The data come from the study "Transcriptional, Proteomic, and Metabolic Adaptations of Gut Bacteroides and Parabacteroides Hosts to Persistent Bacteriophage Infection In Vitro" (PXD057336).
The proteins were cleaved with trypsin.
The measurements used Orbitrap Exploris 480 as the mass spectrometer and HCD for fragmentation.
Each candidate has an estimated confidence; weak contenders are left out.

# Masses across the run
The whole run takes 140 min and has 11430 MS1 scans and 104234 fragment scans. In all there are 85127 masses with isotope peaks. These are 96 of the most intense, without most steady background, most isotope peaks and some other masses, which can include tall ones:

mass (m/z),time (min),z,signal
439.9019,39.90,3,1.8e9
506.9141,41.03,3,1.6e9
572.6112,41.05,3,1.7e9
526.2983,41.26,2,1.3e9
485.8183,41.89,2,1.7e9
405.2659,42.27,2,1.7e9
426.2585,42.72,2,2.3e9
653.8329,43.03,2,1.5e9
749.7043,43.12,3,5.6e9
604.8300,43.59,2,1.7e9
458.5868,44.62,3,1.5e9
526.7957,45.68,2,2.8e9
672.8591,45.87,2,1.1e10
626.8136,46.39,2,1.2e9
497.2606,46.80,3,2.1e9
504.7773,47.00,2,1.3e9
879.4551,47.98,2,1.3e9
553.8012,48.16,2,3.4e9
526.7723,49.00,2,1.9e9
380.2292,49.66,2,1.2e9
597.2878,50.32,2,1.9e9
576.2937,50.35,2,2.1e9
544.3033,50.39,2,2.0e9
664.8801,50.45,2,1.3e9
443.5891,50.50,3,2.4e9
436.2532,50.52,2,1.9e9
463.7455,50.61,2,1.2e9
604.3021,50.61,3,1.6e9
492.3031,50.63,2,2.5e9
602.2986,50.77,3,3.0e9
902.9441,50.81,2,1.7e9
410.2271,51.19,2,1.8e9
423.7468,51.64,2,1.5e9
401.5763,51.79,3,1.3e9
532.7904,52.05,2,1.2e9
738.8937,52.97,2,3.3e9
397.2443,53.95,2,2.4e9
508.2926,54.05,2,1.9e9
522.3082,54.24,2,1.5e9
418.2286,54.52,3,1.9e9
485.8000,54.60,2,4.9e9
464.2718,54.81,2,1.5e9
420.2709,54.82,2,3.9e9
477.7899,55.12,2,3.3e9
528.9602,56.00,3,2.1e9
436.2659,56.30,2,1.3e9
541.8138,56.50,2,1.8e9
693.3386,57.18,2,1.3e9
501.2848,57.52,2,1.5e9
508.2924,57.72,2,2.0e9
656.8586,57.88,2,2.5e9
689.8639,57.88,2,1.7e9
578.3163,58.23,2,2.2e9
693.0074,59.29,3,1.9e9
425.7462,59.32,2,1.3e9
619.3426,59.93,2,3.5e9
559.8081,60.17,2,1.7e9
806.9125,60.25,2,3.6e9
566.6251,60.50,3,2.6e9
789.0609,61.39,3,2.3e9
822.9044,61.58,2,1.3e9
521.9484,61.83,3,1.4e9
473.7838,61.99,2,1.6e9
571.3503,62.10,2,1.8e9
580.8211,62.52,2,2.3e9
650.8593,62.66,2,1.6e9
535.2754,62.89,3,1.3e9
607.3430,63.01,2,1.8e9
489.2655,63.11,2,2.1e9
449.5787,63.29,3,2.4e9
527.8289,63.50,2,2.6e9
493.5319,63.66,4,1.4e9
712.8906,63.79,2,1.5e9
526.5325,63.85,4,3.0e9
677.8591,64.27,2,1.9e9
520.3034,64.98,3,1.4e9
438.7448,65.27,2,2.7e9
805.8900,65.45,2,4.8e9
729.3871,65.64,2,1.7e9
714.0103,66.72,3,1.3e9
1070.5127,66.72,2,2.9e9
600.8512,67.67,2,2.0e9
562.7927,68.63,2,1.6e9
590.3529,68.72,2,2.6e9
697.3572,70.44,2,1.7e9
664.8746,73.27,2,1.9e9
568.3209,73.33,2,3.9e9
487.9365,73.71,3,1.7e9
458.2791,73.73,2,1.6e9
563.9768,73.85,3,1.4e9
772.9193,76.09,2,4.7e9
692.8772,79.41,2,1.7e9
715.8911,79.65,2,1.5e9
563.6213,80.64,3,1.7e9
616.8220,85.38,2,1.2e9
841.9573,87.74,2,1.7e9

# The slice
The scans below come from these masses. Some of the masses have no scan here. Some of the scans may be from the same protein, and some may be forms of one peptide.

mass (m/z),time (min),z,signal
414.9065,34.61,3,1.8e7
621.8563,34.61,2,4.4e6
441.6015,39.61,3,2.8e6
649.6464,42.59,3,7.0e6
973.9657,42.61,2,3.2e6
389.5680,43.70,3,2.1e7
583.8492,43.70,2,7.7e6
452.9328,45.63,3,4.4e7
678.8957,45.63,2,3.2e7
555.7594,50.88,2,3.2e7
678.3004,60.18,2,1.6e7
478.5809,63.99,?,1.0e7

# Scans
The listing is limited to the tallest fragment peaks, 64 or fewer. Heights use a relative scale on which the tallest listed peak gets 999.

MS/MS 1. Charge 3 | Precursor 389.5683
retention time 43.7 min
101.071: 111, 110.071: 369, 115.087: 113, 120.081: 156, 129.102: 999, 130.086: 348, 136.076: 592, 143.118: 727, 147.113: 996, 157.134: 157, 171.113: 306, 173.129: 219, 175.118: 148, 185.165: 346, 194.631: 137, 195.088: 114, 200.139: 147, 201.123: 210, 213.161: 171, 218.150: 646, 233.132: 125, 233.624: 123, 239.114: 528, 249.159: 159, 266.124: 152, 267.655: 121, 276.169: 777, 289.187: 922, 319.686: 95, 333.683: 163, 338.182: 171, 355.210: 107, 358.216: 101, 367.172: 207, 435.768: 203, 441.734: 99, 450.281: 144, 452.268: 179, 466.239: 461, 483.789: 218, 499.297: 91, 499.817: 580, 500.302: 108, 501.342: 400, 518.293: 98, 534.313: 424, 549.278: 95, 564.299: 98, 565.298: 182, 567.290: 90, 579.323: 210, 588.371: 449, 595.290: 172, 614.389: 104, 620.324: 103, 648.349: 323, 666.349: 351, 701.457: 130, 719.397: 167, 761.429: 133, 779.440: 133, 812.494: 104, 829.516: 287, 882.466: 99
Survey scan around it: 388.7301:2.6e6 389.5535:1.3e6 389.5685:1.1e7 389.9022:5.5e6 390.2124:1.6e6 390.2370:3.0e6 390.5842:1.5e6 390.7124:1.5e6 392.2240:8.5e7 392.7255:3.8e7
Identified fragments: y1 +K 147.113, y2 +A 218.150, y3 +A 289.187, y4^2+ +V 194.631, y5 +L 501.342, y6 +S 588.371, y7 +I 701.457, y8 +Q 829.516, y9^2+ +H 483.789, y10^2+ +T 534.313, b2 +VT 201.123, b3 +H 338.182, b4 +Q 466.239, b4^2+ 233.624, b5 +I 579.323, b6^2+ +S 333.683, b7 +L 779.440, y1-H2O 129.102, y1-NH3 130.086, y2-H2O 200.139, y8-NH3 812.494, b6-H2O 648.349, b7-H2O 761.429, a2 173.129, internal VA-CO 143.118, internal VA 171.113, internal LV-CO 185.165, internal LV 213.161, internal TH 239.114, internal HQ 266.124, internal THQ 367.172, imm Q 101.071, imm H 110.071
Assignment: VTHQISLVAAK [secure, 99%]

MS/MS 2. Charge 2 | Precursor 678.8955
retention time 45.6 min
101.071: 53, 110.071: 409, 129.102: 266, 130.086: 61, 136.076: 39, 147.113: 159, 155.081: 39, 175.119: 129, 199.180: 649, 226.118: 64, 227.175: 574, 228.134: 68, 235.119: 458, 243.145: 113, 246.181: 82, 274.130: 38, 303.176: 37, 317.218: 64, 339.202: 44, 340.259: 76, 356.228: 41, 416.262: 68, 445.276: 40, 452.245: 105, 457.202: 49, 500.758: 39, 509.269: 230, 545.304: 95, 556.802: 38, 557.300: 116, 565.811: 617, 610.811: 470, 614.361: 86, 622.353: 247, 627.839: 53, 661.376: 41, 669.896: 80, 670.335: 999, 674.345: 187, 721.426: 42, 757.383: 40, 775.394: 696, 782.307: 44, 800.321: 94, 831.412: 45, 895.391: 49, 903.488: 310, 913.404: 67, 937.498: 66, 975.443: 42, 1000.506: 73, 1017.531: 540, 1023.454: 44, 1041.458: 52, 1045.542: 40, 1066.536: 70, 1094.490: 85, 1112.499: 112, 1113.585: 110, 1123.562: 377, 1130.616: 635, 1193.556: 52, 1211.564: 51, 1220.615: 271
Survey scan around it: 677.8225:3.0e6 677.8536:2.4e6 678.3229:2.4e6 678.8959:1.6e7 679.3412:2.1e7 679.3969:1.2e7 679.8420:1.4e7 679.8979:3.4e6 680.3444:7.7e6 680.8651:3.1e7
Identified fragments: y1 +R 175.119, y2 +Q 303.176, y3 +L 416.262, y4 +E 545.304, y5 +E 674.345, y6 +T 775.394, y7 +K 903.488, y7^2+ 452.245, y8 +N 1017.531, y8^2+ 509.269, y9 +L 1130.616, y9^2+ 565.811, y10^2+ +I 622.353, b2 +II 227.175, b3 +L 340.259, y6-H2O 757.383, y8-NH3 1000.506, y8-NH3^2+ 500.758, y9-NH3 1113.585, y9-H2O^2+ 556.802, y9-NH3^2+ 557.300, a2 199.180, prec-H2O^2+ 669.896, internal LN 228.134, internal NK 243.145, internal LNK 356.228, imm Q 101.071
Assignment: IILNKTEELQR [secure, 99%]
Looks chimeric with: HPGESEYLQAVK (2+, m/z 679.34): y1 147.113, b2 235.119, y2 246.181, y3 317.218, y4 445.276, y6 721.426, b7 800.321, b8 913.404, y8 937.498, b9 1041.458, y9 1066.536, b10 1112.499, y10 1123.562, b11 1211.564, y11 1220.615

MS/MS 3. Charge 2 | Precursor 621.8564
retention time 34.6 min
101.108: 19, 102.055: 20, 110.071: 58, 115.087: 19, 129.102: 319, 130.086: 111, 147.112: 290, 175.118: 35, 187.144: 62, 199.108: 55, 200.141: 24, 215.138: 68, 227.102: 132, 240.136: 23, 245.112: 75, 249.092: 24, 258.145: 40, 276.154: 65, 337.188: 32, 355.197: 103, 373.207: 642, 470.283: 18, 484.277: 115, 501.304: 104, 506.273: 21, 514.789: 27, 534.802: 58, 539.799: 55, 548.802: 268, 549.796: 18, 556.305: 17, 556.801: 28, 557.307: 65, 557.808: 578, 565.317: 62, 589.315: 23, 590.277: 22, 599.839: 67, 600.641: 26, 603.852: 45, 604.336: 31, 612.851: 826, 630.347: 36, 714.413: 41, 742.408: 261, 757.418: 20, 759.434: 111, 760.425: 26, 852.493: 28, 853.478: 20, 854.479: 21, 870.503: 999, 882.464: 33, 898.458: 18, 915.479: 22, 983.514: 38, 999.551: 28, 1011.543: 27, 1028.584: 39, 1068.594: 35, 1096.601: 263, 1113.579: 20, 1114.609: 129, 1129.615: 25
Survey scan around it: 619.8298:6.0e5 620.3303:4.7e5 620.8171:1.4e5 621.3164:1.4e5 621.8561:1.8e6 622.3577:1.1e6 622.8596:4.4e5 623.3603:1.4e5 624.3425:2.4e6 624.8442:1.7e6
Identified fragments: y1 +K 147.112, y2 +E 276.154, y3 +P 373.207, y4 +K 501.304, y5 +E 630.347, y7 +RE 915.479, y8 +I 1028.584, y8^2+ 514.789, y9 +T 1129.615, y9^2+ 565.317, b2 +IT 215.138, b6 742.408, b7 +K 870.503, b8^2+ +P 484.277, b9 +E 1096.601, b9^2+ 548.802, y1-H2O 129.102, y1-NH3 130.086, y2-H2O 258.145, y3-H2O 355.197, y7-NH3 898.458, y8-NH3 1011.543, y8-NH3^2+ 506.273, y9-H2O^2+ 556.305, y9-NH3^2+ 556.801, b7-H2O 852.493, b7-NH3 853.478, b9-H2O^2+ 539.799, a2 187.144, a6 714.413, prec-H2O^2+ 612.851, internal PE-CO 199.108, internal PE 227.102, imm K 101.108, imm E 102.055, b7-NH3 isotope 854.479
Assignment: ITIREEKPEK [secure, 99%]

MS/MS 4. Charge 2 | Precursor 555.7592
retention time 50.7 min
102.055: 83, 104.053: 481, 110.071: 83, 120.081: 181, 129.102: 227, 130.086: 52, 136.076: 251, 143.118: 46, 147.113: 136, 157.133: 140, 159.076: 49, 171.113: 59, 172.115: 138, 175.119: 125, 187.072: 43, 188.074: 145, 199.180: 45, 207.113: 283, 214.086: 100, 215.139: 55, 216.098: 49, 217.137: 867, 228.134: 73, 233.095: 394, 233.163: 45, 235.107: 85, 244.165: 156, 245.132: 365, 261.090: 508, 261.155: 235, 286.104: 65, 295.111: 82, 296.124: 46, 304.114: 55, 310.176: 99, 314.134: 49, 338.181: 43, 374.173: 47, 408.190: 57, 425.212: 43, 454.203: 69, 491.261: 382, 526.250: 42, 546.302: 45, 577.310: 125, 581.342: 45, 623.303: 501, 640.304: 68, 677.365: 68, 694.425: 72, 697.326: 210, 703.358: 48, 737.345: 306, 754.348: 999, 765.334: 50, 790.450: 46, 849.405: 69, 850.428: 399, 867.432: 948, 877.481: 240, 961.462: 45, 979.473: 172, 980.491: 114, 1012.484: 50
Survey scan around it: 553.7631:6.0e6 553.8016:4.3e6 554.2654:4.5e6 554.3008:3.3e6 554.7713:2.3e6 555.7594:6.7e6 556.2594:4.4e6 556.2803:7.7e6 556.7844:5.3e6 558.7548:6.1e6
Identified fragments: y1 +K 147.113, y2 +Y 310.176, y4 +SE 526.250, y5 +P 623.303, y6 +N 737.345, y7 +I 850.428, y8 +E 979.473, b2 +ME 261.090, b3 +I 374.173, y1-H2O 129.102, y1-NH3 130.086, y8-H2O 961.462, a2 233.095, internal PSE-H2O 296.124, internal PSE 314.134, imm E 102.055, imm M 104.053, imm Y 136.076
Assignment: MEINPSEYK [secure, 99%]

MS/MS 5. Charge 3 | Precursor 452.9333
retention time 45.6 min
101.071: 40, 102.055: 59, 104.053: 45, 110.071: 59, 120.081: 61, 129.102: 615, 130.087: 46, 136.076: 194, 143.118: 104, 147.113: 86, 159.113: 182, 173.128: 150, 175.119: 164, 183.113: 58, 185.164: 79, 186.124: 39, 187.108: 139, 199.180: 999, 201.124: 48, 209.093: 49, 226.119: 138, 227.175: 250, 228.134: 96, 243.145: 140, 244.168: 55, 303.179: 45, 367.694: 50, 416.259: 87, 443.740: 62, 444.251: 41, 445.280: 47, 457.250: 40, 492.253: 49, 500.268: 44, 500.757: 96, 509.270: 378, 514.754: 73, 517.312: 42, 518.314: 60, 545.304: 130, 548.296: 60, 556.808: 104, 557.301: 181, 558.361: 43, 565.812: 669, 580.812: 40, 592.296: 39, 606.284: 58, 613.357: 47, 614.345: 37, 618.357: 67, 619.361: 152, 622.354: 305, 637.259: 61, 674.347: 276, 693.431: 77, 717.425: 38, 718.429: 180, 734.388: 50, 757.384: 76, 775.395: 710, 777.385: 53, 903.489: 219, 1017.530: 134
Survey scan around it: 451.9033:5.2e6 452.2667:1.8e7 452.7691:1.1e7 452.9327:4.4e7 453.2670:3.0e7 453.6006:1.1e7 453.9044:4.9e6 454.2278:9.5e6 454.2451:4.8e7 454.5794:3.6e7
The same neutral mass as scan 2, in a different charge state and at about the same time. Shared peaks include scan 2's y4, y5, y6, y7, y8, y8^2+, y9^2+ and y10^2+.
Identified fragments: y1 +R 175.119, y2 +Q 303.179, y3 +L 416.259, y4 +E 545.304, y5 +E 674.347, y6 +T 775.395, y7 +K 903.489, y8 +N 1017.530, y8^2+ 509.270, y9^2+ +L 565.812, y10^2+ +I 622.354, b2 +II 227.175, y6-H2O 757.384, y7-NH3^2+ 443.740, y8-H2O^2+ 500.268, y8-NH3^2+ 500.757, y9-H2O^2+ 556.808, y9-NH3^2+ 557.301, a2 199.180, internal LN 228.134, internal NK 243.145, imm Q 101.071, imm E 102.055
Assignment: IILNKTEELQR [secure, 99%]

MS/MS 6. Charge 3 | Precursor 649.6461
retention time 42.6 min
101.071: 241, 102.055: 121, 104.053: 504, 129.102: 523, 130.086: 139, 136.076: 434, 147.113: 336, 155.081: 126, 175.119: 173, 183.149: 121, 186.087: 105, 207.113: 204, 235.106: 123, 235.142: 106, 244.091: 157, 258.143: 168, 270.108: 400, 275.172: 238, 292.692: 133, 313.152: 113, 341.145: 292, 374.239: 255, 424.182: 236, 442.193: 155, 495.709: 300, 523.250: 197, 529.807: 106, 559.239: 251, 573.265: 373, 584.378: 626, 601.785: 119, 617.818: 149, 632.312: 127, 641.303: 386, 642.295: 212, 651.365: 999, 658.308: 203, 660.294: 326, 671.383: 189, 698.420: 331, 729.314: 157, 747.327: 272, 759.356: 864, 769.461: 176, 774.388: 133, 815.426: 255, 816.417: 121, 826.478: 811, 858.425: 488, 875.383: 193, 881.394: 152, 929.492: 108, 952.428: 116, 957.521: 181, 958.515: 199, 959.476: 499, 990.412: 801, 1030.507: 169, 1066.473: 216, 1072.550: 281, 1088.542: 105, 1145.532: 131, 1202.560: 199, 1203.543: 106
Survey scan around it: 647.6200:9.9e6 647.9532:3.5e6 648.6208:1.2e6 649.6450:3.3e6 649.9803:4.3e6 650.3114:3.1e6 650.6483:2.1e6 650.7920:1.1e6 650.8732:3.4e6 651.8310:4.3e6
Identified fragments: y1 +K 147.113, y2 +Q 275.172, y3 +V 374.239, y5 +PI 584.378, y5^2+ 292.692, y6 +N 698.420, y7 +A 769.461, y8 +G 826.478, y9 +M 957.521, y10 +D 1072.550, b5 573.265, b6 +S 660.294, b7 +S 747.327, b8 +Q 875.383, b9 +D 990.412, b9^2+ 495.709, y1-H2O 129.102, y1-NH3 130.086, y2-NH3 258.143, b7-H2O 729.314, internal AN 186.087, internal QD 244.091, imm Q 101.071, imm E 102.055, imm M 104.053
Assignment: TRGEESSQDMGANPIVQK [secure, 99%]

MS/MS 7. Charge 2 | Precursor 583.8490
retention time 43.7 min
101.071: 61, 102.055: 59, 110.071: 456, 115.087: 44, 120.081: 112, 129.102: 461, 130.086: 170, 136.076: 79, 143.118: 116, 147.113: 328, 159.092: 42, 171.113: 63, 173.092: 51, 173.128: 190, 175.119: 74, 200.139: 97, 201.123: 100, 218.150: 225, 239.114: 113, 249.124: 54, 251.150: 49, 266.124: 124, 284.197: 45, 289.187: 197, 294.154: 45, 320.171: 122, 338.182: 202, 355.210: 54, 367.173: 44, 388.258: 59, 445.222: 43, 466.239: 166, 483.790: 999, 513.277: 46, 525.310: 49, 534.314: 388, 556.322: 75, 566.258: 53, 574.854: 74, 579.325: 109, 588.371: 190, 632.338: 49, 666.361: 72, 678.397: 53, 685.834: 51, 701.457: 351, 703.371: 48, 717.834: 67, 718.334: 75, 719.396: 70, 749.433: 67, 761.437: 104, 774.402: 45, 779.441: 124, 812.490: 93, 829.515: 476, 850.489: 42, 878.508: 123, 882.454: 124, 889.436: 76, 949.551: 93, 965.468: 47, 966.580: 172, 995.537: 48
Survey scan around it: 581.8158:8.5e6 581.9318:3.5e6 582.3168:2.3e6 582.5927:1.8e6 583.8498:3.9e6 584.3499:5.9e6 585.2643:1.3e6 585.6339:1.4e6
Same neutral mass as scan 1, in a different charge state and at about the same time. Recurring here: that scan's y1, y2, y3, y6, y7, y8, y9^2+ and y10^2+.
Identified fragments: y1 +K 147.113, y2 +A 218.150, y3 +A 289.187, y4 +V 388.258, y6 +SL 588.371, y7 +I 701.457, y8 +Q 829.515, y9 +H 966.580, y9^2+ 483.790, y10^2+ +T 534.314, b2 +VT 201.123, b3 +H 338.182, b4 +Q 466.239, b5 +I 579.325, b6 +S 666.361, b7 +L 779.441, b8 +V 878.508, b9 +A 949.551, y1-H2O 129.102, y1-NH3 130.086, y2-H2O 200.139, y8-NH3 812.490, y10-H2O^2+ 525.310, b3-H2O 320.171, b7-H2O 761.437, a2 173.128, internal TH 239.114, internal HQ 266.124, internal THQ 367.173, imm Q 101.071, imm H 110.071
Assignment: VTHQISLVAAK [secure, 99%]
Looks chimeric with: GIIYVDKTEK (2+, m/z 583.33): b2 171.113, b3 284.197, y6 719.396, y7 882.454, y8 995.537

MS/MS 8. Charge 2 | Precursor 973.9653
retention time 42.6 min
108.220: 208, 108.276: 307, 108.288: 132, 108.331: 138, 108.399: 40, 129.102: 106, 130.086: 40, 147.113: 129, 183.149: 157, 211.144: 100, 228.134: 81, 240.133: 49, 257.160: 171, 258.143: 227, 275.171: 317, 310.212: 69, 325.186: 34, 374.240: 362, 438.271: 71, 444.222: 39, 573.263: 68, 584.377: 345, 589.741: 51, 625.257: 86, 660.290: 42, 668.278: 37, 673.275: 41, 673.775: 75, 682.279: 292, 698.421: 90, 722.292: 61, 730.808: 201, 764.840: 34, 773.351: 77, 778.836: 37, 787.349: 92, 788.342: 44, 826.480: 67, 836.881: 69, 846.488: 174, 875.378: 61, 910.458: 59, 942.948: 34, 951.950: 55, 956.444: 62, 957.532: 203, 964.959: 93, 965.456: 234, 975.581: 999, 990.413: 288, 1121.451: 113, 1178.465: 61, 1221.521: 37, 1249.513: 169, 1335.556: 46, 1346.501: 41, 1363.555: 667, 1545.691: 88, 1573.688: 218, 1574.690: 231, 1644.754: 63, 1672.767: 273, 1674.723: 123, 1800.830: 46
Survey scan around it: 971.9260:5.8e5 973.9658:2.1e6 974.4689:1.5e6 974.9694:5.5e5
The same neutral mass as scan 6, at another charge and at about the same time. Shared peaks include scan 6's b8, b9, y1, y2, y3, y5, y6 and y8.
Identified fragments: y1 +K 147.113, y2 +Q 275.171, y3 +V 374.240, y5 +PI 584.377, y6 +N 698.421, y8 +GA 826.480, b4 444.222, b5 +E 573.263, b6 +S 660.290, b8 +SQ 875.378, b9 +D 990.413, b10 +M 1121.451, b11 +G 1178.465, b11^2+ 589.741, b12 +A 1249.513, b12^2+ 625.257, b13 +N 1363.555, b13^2+ 682.279, b14^2+ +P 730.808, b15 +I 1573.688, b15^2+ 787.349, b16 +V 1672.767, b16^2+ 836.881, b17 +Q 1800.830, y1-H2O 129.102, y1-NH3 130.086, y2-H2O 257.160, y2-NH3 258.143, b13-H2O^2+ 673.275, b13-NH3^2+ 673.775, b14-NH3^2+ 722.292, b15-NH3^2+ 778.836, a12 1221.521, a13 1335.556, a15 1545.691, prec-H2O^2+ 964.959, prec-NH3^2+ 965.456, internal PI-CO 183.149, internal PI 211.144, internal VQ 228.134, internal PIV 310.212, internal NPI 325.186, internal PIVQ 438.271, b15 isotope 1574.690
Assignment: TRGEESSQDMGANPIVQK [secure, 99%]

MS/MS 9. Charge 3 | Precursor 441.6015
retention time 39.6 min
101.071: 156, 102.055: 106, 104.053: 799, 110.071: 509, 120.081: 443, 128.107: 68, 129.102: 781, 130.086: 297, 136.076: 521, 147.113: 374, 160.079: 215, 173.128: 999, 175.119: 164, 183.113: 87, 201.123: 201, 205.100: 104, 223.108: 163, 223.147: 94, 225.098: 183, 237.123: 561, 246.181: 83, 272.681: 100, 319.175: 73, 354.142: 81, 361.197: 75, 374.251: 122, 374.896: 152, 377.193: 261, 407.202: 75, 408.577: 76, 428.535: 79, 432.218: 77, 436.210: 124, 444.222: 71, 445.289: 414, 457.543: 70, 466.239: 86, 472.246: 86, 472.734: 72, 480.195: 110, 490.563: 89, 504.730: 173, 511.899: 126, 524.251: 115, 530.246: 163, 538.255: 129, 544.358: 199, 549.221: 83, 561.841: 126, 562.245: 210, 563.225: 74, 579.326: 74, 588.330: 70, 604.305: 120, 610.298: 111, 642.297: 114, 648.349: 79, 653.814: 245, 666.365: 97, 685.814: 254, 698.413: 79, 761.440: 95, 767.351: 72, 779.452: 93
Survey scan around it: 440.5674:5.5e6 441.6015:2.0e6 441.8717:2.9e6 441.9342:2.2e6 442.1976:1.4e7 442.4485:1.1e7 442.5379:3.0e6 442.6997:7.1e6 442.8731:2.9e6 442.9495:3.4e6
Relative to scan 7, this peptide measures about 156.10 Da heavier. Shared peaks include scan 7's b2, b4, b5 and b6. Moved by the same mass, divided by the ion's charge: scan 7's y2 to 374.251 (y3 here), y3 to 445.289 (y4 here), y4 to 544.358 (y5 here), y9^2+ to 561.841 (y10^2+ here).
Identified fragments: y1 +R 175.119, y3 +AK 374.251, y4 +A 445.289, y4^2+ 223.147, y5 +V 544.358, y5^2+ 272.681, y10^2+ 561.841, y10^3+ 374.896, y11^3+ +T 408.577, b2 +VT 201.123, b4 +HQ 466.239, b5 +I 579.326, b6 +S 666.365, b2-H2O 183.113, b6-H2O 648.349, b7-H2O 761.440, a2 173.128, imm Q 101.071, imm H 110.071
Assignment: VTHQISLVAAKR [secure, 99%]

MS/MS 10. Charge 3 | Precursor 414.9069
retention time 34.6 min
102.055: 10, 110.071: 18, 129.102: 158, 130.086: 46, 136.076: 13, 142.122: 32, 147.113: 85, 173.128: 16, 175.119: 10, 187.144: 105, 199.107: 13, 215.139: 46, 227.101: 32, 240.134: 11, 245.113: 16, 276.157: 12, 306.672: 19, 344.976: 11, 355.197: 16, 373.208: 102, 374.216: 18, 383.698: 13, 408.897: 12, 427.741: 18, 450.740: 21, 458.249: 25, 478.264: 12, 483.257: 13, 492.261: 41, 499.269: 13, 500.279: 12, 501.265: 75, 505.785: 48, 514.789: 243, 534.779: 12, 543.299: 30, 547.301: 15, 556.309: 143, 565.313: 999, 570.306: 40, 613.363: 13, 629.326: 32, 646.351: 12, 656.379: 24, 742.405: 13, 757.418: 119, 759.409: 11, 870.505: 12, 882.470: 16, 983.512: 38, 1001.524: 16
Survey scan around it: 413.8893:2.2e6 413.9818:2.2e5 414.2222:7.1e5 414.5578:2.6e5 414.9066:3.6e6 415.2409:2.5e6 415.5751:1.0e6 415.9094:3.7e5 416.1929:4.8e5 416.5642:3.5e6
The same neutral mass as scan 3, in a different charge state and at about the same time. Shared peaks include scan 3's b2, b6, b7, y1, y2, y3, y8^2+ and y9^2+.
Identified fragments: y1 +K 147.113, y2 +E 276.157, y3 +P 373.208, y7^2+ 458.249, y8^2+ +I 514.789, y9^2+ +T 565.313, b2 +IT 215.139, b5 +IRE 613.363, b6 +E 742.405, b7 +K 870.505, y1-H2O 129.102, y1-NH3 130.086, y3-H2O 355.197, y5-H2O^2+ 306.672, y8-H2O^2+ 505.785, y9-H2O^2+ 556.309, a2 187.144, internal PE-CO 199.107, internal PE 227.101, internal TIRE 500.279, imm E 102.055
Assignment: ITIREEKPEK [secure, 99%]

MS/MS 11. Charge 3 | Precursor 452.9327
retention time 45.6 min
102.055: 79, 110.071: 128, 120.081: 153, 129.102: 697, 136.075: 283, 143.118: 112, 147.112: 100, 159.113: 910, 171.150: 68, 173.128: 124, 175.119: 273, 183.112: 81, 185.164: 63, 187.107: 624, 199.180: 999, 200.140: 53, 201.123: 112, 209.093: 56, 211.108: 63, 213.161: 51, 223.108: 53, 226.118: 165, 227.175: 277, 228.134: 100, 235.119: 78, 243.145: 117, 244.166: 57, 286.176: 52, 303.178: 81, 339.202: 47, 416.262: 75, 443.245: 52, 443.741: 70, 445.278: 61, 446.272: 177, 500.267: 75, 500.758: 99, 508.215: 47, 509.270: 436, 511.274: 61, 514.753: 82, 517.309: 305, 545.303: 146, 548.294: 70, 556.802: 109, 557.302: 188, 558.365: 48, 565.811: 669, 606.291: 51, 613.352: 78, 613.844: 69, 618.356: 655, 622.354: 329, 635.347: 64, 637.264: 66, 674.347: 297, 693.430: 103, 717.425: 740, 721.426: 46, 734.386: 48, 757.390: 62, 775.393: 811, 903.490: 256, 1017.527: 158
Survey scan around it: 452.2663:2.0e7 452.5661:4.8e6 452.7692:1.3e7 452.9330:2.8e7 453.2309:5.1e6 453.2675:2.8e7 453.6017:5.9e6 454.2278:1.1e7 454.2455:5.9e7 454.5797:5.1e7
The same neutral mass as scan 2, in a different charge state and at about the same time. The peaks in common include that scan's y4, y5, y6, y7, y8, y8^2+, y9^2+ and y10^2+.
Identified fragments: y1 +R 175.119, y2 +Q 303.178, y3 +L 416.262, y4 +E 545.303, y5 +E 674.347, y6 +T 775.393, y7 +K 903.490, y8 +N 1017.527, y8^2+ 509.270, y9^2+ +L 565.811, y10^2+ +I 622.354, b2 +II 227.175, y6-H2O 757.390, y7-H2O^2+ 443.245, y8-H2O^2+ 500.267, y8-NH3^2+ 500.758, y9-H2O^2+ 556.802, y9-NH3^2+ 557.302, y10-H2O^2+ 613.352, y10-NH3^2+ 613.844, a2 199.180, internal LN-CO 200.140, internal LN 228.134, internal NK 243.145, imm E 102.055
Assignment: IILNKTEELQR [secure, 99%]
Looks chimeric with: SVVTASIAR (2+, m/z 452.27): b2 187.107, b3 286.176, y4 446.272, y5 517.309, y6 618.356, y7 717.425

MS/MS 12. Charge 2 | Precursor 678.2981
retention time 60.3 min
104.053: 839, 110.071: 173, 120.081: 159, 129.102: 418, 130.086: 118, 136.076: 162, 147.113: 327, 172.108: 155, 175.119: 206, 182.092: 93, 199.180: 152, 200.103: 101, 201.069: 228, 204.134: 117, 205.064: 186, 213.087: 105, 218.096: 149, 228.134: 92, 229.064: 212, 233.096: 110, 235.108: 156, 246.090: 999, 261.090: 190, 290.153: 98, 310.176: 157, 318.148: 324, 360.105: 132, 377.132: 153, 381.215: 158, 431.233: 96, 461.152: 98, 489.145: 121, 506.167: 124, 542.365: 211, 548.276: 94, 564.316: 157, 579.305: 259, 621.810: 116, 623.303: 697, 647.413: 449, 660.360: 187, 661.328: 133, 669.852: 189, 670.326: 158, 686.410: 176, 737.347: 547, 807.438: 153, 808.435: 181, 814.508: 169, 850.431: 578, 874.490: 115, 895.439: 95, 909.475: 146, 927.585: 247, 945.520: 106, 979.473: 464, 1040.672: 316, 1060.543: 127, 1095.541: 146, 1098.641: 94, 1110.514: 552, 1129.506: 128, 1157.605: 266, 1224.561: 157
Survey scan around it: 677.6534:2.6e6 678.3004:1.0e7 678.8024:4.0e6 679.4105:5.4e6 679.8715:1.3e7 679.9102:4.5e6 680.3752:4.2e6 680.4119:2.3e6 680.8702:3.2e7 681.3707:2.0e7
Against scan 4, this peptide measures about 245.08 Da heavier. Recurring here: that scan's y1, y2, y5, y6, y7 and y8.
Identified fragments: y1 +K 147.113, y2 +Y 310.176, y5 +PSE 623.303, y6 +N 737.347, y7 +I 850.431, y8 +E 979.473, y9 +M 1110.514, y10 +N 1224.561, b2 +MN 246.090, b3 +M 377.132, y1-H2O 129.102, y1-NH3 130.086, b2-NH3 229.064, b3-NH3 360.105, b4-NH3 489.145, a2 218.096, internal IN 228.134, internal ME-CO 233.096, internal ME 261.090, imm M 104.053, imm Y 136.076
Assignment: MNMEINPSEYK [probable, 90%]

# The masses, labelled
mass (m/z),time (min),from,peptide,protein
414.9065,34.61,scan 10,ITIREEKPEK,pleD
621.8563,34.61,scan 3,ITIREEKPEK,pleD
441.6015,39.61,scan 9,VTHQISLVAAKR,pleD
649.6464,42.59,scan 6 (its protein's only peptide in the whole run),TRGEESSQDMGANPIVQK,rhaM (rests on one peptide)
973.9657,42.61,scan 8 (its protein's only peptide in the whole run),TRGEESSQDMGANPIVQK,rhaM (rests on one peptide)
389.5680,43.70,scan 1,VTHQISLVAAK,pleD
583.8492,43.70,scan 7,VTHQISLVAAK,pleD
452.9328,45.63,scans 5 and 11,IILNKTEELQR,pleD
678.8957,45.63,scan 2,IILNKTEELQR,pleD
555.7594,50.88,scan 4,MEINPSEYK,pleD
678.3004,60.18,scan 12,MNMEINPSEYK,pleD
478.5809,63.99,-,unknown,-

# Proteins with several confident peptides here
- Scans 1, 2, 3, 4, 5, 7, 9, 10, 11 and 12: 6 peptides of histidine kinase (pleD, A0A6N2U9I6, Bacteroides intestinalis). These scans cover residues 1-11, 123-145 and 249-258 of its 375 residues.